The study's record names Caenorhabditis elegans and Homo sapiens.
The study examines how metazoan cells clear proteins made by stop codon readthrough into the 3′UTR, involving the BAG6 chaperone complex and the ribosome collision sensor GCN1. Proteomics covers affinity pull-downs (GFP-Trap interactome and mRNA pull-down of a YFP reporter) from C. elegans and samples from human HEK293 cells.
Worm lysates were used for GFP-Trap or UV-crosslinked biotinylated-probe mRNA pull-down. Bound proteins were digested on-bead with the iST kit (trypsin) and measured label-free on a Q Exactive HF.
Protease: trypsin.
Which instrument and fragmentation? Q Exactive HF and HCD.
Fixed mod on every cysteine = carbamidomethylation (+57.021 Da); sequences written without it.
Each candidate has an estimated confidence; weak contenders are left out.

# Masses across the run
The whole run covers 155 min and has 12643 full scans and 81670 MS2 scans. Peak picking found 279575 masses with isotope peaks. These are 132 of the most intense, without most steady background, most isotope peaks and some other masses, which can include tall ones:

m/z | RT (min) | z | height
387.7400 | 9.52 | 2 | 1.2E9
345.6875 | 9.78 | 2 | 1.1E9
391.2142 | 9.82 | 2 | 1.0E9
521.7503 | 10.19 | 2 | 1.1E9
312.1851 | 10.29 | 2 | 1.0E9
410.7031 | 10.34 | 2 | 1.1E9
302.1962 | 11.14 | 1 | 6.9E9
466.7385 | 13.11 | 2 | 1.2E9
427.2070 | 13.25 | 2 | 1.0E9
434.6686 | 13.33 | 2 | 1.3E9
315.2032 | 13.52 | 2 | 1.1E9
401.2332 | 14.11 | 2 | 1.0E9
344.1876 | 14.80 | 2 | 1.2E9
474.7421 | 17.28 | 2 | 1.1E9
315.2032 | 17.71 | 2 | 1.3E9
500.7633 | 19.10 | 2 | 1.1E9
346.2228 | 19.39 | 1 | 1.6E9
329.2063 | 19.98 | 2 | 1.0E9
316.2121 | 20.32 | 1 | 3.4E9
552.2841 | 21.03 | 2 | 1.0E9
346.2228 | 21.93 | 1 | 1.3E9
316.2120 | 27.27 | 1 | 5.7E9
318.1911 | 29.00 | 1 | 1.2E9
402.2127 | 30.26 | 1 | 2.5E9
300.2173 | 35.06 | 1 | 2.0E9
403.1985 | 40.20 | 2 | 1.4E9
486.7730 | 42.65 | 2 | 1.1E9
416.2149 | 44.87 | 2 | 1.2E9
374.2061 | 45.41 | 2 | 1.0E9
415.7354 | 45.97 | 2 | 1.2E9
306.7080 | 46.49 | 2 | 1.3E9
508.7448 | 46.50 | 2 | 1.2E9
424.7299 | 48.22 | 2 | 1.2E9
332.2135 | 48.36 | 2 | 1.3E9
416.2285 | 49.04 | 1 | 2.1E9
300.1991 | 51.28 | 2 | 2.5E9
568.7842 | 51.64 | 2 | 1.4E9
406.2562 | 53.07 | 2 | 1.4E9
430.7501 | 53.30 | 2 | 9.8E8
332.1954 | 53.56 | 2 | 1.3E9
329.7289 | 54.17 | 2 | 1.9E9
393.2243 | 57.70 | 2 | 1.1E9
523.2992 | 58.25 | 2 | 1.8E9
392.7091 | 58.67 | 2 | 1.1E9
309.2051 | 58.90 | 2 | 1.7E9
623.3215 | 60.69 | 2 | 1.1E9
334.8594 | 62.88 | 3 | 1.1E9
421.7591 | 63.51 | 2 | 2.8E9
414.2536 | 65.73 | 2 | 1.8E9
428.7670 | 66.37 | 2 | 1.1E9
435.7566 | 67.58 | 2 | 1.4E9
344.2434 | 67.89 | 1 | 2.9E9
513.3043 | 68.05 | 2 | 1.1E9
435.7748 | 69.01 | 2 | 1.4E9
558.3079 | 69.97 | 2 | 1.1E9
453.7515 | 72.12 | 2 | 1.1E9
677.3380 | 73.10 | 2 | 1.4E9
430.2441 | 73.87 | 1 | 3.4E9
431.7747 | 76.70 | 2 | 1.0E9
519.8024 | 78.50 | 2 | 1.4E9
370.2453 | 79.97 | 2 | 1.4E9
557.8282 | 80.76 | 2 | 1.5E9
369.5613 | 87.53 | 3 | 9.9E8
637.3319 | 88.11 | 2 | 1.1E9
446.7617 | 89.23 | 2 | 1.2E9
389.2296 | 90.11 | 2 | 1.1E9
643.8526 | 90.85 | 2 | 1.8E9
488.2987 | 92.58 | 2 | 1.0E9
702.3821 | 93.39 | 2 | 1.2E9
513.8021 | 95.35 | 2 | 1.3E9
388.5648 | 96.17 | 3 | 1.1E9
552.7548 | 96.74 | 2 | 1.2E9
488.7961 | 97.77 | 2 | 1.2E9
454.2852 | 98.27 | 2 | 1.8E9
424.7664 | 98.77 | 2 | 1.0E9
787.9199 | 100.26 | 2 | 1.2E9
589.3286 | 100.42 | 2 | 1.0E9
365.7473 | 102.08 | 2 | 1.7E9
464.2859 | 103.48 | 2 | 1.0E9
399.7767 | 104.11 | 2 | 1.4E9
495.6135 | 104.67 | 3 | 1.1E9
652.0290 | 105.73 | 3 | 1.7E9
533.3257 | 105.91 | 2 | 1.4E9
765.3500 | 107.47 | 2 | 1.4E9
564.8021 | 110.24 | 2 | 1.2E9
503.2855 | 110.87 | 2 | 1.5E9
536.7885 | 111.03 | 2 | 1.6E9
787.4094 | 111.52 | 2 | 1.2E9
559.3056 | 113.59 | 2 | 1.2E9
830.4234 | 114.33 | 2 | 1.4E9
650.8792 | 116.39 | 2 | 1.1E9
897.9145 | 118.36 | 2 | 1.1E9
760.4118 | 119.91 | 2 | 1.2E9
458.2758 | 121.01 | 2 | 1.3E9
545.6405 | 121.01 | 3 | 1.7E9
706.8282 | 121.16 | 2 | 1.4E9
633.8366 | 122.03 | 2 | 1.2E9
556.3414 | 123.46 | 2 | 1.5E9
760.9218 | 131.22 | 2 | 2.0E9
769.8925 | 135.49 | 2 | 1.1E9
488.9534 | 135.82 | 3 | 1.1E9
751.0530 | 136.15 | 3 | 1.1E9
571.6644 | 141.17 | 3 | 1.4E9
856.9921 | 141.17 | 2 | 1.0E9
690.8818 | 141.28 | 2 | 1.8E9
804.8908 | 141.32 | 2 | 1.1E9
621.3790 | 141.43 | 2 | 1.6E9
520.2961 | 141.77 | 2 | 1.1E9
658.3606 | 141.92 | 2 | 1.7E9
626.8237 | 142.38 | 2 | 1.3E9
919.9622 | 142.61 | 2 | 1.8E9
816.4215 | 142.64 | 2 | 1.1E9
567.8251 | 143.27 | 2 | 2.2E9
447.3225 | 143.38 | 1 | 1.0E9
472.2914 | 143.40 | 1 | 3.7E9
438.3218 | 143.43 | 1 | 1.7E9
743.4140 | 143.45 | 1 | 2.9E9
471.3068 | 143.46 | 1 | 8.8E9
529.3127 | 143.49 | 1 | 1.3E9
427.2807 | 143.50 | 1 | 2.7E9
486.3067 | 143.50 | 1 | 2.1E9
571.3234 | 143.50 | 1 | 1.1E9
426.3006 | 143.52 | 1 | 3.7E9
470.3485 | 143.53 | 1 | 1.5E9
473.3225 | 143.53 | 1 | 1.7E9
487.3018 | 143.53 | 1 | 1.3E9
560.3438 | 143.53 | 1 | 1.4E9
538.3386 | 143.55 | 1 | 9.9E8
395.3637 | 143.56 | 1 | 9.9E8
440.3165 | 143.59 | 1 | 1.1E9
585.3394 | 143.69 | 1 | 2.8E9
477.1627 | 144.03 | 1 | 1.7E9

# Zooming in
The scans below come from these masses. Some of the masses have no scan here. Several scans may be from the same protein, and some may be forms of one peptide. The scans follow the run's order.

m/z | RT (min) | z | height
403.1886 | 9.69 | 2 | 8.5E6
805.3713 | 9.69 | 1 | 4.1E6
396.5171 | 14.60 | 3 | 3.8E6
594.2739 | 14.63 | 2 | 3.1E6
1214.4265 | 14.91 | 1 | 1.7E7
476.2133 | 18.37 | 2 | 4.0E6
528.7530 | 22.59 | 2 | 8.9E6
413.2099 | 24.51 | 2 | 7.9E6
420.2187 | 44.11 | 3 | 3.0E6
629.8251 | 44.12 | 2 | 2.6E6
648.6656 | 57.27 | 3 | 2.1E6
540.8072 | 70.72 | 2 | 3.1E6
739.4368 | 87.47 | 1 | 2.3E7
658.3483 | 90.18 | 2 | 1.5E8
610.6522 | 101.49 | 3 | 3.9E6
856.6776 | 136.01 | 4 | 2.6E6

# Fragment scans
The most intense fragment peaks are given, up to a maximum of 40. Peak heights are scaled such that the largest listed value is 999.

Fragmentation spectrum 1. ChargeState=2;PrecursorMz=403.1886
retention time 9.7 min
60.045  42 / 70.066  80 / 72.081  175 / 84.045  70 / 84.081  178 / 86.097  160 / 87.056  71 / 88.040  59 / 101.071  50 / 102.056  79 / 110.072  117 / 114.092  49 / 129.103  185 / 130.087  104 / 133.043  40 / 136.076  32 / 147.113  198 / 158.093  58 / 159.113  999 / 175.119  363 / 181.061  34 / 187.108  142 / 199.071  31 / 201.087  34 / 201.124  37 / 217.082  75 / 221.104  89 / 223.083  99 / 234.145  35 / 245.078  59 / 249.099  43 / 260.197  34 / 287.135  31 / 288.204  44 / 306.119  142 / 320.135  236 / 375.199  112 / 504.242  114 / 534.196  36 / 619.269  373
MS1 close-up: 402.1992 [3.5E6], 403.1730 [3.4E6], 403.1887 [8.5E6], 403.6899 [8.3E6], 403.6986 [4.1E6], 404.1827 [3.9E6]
Peak identities: 175.12 is y1 +R | 375.20 is y3 +AE | 504.24 is y4 +E | 619.27 is y5 +D | 187.11 is b2 +SV | 158.09 is y1-NH3 | 287.14 is y2-NH3 | 60.05 is a1 | 159.11 is a2 | 201.09 is internal EA | 217.08 is internal DE-CO | 245.08 is internal DE | 72.08 is imm V | 84.05 is imm E-H2O | 88.04 is imm D | 102.06 is imm E
ID: SVDEAER
Confidence: good, 95%
Source protein: Rootletin-like coiled-coil domain-containing protein (lfi-1, H2L0I4)

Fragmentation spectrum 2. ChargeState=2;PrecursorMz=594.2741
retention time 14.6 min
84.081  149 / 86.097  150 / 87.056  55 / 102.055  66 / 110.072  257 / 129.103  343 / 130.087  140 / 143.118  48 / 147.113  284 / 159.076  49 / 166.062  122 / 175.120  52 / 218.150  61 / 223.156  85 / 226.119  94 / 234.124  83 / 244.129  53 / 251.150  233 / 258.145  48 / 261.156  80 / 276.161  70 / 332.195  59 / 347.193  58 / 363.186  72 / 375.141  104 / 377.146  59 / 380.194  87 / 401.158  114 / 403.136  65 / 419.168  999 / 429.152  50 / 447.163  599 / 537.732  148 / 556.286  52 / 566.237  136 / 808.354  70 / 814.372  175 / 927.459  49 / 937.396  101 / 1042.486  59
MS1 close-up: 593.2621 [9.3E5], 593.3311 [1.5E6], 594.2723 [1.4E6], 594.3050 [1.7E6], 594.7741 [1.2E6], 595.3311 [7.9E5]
Peak identities: 147.11 is y1 +K | 363.19 is y3 +SE | 808.35 is y7 | 937.40 is y8 +E | 537.73 is y9^2 +H | 251.15 is b2 +LH | 380.19 is b3 +E | 129.10 is y1-H2O | 130.09 is y1-NH3 | 258.15 is y2-H2O | 223.16 is a2 | 84.08 is imm K-NH3 | 86.10 is imm L/I | 102.06 is imm E | 110.07 is imm H
ID: LHEMAQDSEK
Confidence: firm, 99%
Source protein: Rootletin-like coiled-coil domain-containing protein (lfi-1, H2L0I4)

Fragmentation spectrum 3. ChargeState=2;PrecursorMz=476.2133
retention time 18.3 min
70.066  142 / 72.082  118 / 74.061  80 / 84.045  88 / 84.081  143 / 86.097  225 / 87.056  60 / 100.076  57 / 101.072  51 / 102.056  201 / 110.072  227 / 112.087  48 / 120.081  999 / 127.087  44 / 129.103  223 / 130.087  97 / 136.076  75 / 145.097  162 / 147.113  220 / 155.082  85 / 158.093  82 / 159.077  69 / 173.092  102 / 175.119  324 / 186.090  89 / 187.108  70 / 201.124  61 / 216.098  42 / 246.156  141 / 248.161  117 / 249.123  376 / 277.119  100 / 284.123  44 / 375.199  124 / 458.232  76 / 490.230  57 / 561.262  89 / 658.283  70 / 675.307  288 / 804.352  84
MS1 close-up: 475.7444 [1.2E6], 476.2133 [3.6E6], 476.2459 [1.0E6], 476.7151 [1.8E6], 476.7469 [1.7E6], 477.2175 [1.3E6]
Peak identities: 175.12 is y1 +R | 246.16 is y2 +A | 375.20 is y3 +E | 490.23 is y4 +D | 561.26 is y5 +A | 675.31 is y6 +N | 804.35 is y7 +E | 277.12 is b2 +FE | 158.09 is y1-NH3 | 658.28 is y6-NH3 | 249.12 is a2 | 84.05 is imm E-H2O | 87.06 is imm N | 102.06 is imm E | 112.09 is imm R-NH3 | 120.08 is imm F
ID: FENADEAR
Confidence: firm, 99%
Source protein: Rootletin-like coiled-coil domain-containing protein (lfi-1, H2L0I4)

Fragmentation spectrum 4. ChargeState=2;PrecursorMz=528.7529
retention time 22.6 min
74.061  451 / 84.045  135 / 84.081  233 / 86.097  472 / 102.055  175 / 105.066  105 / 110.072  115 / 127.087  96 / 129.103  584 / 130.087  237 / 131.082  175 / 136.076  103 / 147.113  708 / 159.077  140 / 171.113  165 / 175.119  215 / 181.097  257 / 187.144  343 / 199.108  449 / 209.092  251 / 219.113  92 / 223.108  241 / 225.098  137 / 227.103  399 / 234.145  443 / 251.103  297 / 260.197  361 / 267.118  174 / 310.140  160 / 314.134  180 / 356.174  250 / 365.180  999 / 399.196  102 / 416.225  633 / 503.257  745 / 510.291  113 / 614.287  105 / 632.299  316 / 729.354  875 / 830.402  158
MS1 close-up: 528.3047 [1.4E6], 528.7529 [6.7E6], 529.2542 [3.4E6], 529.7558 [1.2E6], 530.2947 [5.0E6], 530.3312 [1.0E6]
Peak identities: 175.12 is y1 +R | 416.23 is y4 +PGS | 503.26 is y5 +S | 632.30 is y6 +E | 729.35 is y7 +P | 365.18 is y7^2 | 830.40 is y8 +T | 227.10 is b2 +EP | 399.20 is y4-NH3 | 614.29 is y6-H2O | 356.17 is y7-H2O^2 | 209.09 is b2-H2O | 310.14 is b3-H2O | 102.06 is a1 | 199.11 is a2 | 314.13 is internal PES | 74.06 is imm T | 84.05 is imm E-H2O
ID: EPTPESPGSR
Confidence: firm, 99%
Source protein: Rootletin-like coiled-coil domain-containing protein (lfi-1, H2L0I4)

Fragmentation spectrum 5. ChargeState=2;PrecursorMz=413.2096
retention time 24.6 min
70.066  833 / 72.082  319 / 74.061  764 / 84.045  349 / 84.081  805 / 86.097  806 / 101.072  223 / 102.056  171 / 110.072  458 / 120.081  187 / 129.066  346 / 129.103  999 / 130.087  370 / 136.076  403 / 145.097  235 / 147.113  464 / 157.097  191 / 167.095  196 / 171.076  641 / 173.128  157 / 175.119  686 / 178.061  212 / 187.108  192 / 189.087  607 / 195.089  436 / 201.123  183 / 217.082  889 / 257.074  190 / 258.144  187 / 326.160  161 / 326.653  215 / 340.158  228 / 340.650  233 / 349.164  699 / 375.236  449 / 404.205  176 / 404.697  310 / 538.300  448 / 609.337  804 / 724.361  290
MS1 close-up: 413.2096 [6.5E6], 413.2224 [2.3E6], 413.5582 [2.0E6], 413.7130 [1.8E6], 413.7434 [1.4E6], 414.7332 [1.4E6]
Peak identities: 175.12 is y1 +R | 375.24 is y3 +TV | 538.30 is y4 +Y | 609.34 is y5 +A | 724.36 is y6 +D | 217.08 is b2 +TD | 74.06 is a1 | 189.09 is a2 | 404.21 is parent-H2O^2 | 404.70 is parent-NH3^2 | 72.08 is imm V | 136.08 is imm Y
ID: TDAYTVR
Confidence: firm, 99%
Source protein: Rootletin-like coiled-coil domain-containing protein (lfi-1, H2L0I4)

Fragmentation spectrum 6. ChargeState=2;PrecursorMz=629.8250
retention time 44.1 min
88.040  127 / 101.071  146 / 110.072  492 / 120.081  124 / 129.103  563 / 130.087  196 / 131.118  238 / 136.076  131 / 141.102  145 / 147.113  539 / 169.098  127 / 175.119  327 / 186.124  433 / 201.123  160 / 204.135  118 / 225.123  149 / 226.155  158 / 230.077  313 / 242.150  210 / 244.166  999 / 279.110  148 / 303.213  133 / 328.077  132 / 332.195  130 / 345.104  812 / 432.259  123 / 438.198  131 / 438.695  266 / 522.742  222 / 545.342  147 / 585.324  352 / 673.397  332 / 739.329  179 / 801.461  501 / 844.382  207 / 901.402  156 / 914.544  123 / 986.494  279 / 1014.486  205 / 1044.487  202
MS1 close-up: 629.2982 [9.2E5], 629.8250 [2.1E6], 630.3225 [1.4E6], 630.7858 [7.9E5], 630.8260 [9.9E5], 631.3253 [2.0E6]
Peak identities: 147.11 is y1 +K | 303.21 is y2 +R | 432.26 is y3 +E | 545.34 is y4 +L | 673.40 is y5 +Q | 801.46 is y6 +Q | 914.54 is y7 +I | 230.08 is b2 +DN | 345.10 is b3 +D | 129.10 is y1-H2O | 130.09 is y1-NH3 | 328.08 is b3-NH3 | 88.04 is a1 | 101.07 is imm Q
ID: DNDIQQLERK
Confidence: firm, 99%
Source protein: Rootletin-like coiled-coil domain-containing protein (lfi-1, H2L0I4)

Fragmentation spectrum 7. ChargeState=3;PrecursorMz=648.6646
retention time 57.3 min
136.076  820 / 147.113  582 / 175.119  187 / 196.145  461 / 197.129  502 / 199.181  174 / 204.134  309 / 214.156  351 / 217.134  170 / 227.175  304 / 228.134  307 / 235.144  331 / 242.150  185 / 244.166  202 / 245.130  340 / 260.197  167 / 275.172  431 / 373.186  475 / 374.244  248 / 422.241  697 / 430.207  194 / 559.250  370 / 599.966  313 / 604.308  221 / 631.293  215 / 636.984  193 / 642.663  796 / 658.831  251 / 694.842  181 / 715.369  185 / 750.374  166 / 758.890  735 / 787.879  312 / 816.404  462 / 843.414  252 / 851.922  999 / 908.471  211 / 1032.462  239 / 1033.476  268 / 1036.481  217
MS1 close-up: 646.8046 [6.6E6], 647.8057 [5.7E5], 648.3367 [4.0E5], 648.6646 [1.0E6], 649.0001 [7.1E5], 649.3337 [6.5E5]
Peak identities: 147.11 is y1 +K | 658.83 is y10^2 | 715.37 is y11^2 +L | 758.89 is y12^2 +S | 816.40 is y13^2 +D | 851.92 is y14^2 +A | 908.47 is y15^2 +L | 242.15 is b2 +QL | 750.37 is y12-NH3^2 | 843.41 is y14-NH3^2 | 214.16 is a2 | 642.66 is parent-H2O^3
ID: QLADSLNRENELEREK
Confidence: good, 90%
Source protein: Rootletin-like coiled-coil domain-containing protein (lfi-1, H2L0I4)

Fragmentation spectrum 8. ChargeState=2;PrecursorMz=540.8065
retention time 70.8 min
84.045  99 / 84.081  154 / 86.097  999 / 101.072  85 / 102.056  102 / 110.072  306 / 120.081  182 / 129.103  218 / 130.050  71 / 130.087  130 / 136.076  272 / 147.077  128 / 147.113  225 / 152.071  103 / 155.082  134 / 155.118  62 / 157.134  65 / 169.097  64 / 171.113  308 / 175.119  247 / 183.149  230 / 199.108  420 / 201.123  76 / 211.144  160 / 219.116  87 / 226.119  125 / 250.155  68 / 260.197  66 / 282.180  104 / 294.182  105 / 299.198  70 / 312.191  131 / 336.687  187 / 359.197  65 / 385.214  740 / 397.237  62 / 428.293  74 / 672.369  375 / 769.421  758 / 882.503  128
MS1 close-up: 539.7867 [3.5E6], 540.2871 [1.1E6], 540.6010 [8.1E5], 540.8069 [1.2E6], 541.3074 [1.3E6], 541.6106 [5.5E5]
Peak identities: 175.12 is y1 +R | 672.37 is y6 | 336.69 is y6^2 | 769.42 is y7 +P | 385.21 is y7^2 | 882.50 is y8 +L | 199.11 is b2 +TP | 312.19 is b3 +L | 294.18 is b3-H2O | 171.11 is a2 | 183.15 is internal PL-CO | 211.14 is internal PL | 84.05 is imm E-H2O | 86.10 is imm L/I | 102.06 is imm E
ID: TPLPPSEALR
Confidence: good, 90%
Source protein: Rootletin-like coiled-coil domain-containing protein (lfi-1, H2L0I4)

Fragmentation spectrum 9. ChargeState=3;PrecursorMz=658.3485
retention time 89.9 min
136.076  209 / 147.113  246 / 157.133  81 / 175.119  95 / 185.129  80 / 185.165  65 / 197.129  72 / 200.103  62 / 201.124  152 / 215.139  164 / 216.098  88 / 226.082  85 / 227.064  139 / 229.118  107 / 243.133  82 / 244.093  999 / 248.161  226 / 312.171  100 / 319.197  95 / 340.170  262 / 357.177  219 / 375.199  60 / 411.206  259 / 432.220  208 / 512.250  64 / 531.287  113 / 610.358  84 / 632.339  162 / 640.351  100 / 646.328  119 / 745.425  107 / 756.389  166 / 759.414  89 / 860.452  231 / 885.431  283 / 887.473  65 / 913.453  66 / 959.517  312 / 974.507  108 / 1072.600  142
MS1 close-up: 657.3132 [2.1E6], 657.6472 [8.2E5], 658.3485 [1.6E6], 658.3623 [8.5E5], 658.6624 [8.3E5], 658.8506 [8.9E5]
Peak identities: 147.11 is y1 +K | 646.33 is y6 | 759.41 is y7 +I | 887.47 is y8 +Q | 974.51 is y9 +S | 756.39 is b6 | 885.43 is b7 +E | 913.45 is b16^2
ID: IRELEDELSQIGRGNDK with an M+1 precursor
Confidence: good, 90%
Source protein: Rootletin-like coiled-coil domain-containing protein (lfi-1, H2L0I4)

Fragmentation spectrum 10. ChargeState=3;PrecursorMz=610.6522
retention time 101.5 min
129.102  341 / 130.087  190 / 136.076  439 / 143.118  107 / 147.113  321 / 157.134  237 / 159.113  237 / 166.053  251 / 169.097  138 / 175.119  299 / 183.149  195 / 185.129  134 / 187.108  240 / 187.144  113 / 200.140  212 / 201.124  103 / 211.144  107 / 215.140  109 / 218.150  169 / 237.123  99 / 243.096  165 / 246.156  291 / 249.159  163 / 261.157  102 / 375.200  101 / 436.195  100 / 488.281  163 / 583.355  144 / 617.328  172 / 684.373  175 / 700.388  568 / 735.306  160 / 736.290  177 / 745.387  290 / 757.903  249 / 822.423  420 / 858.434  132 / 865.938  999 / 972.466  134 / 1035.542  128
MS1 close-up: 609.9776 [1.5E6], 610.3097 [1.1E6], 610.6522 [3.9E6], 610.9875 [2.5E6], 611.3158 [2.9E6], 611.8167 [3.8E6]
Peak identities: 175.12 is y1 +R | 246.16 is y2 +A | 375.20 is y3 +E | 488.28 is y4 +L | 617.33 is y5 +E | 745.39 is y6 +Q | 700.39 is y12^2 | 757.90 is y13^2 +D | 822.42 is y14^2 +E | 865.94 is y15^2 +S | 187.11 is b2 +VS | 169.10 is b2-H2O | 159.11 is a2 | 157.13 is internal AL-CO | 185.13 is internal AL
ID: VSEDSRLNALQELEAR
Confidence: firm, 98%
Source protein: Rootletin-like coiled-coil domain-containing protein (lfi-1, H2L0I4)

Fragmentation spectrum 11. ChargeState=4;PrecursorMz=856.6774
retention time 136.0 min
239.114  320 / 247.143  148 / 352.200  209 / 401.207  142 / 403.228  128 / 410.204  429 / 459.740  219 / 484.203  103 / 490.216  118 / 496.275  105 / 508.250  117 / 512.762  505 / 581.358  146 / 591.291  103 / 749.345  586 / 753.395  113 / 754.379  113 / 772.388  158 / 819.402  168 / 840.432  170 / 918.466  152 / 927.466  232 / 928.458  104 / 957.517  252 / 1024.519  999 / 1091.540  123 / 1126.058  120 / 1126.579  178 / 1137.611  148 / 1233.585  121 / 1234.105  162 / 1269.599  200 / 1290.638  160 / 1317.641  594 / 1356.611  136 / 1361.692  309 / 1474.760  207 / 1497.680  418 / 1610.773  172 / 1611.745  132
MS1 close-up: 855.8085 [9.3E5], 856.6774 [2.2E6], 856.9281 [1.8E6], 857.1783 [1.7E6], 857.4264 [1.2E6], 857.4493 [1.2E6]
Peak identities: 581.36 is y5 | 753.40 is y7 +GD | 840.43 is y8 +S | 927.47 is y9 +S | 1024.52 is y10 +P | 512.76 is y10^2 | 1137.61 is y11 +I | 1233.59 is y24^2 | 1317.64 is y26^2 +PA | 239.11 is b4-H2O | 247.14 is internal VF | 484.20 is internal PAAED
ID: GAAGSTVFVPAAEDIESRGGGEIDIPSSGDVIHGR
Confidence: tentative, 60%
Not ruled out: something else, tentative, 40%
Source protein: Rootletin-like coiled-coil domain-containing protein (lfi-1, H2L0I4), if the peptide is right

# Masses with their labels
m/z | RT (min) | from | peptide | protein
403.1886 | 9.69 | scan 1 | SVDEAER | lfi-1
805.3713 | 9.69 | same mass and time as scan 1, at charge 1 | SVDEAER | lfi-1
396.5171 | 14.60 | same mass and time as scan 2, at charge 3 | LHEMAQDSEK | lfi-1
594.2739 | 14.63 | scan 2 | LHEMAQDSEK | lfi-1
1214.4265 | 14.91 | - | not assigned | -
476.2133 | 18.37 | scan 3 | FENADEAR | lfi-1
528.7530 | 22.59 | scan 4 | EPTPESPGSR | lfi-1
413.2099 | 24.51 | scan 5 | TDAYTVR | lfi-1
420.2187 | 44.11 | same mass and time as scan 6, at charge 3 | DNDIQQLERK | lfi-1
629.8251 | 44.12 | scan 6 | DNDIQQLERK | lfi-1
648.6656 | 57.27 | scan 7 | QLADSLNRENELEREK | lfi-1
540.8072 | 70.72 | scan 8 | TPLPPSEALR | lfi-1
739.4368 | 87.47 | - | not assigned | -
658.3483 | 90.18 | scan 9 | IRELEDELSQIGRGNDK with an M+1 precursor | lfi-1
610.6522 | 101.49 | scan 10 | VSEDSRLNALQELEAR | lfi-1
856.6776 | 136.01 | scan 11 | GAAGSTVFVPAAEDIESRGGGEIDIPSSGDVIHGR (uncertain) | lfi-1, if the peptide is right

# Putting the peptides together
- Scans 1, 2, 3, 4, 5, 6, 7, 8, 9 and 10: 10 peptides of Rootletin-like coiled-coil domain-containing protein (lfi-1, H2L0I4). These scans cover residues 95-104, 562-571, 590-599, 609-618, 633-640, 660-666, 1173-1189, 1254-1269, 1306-1312 and 1545-1560 of its 2392 residues. Scan 11 may belong here too.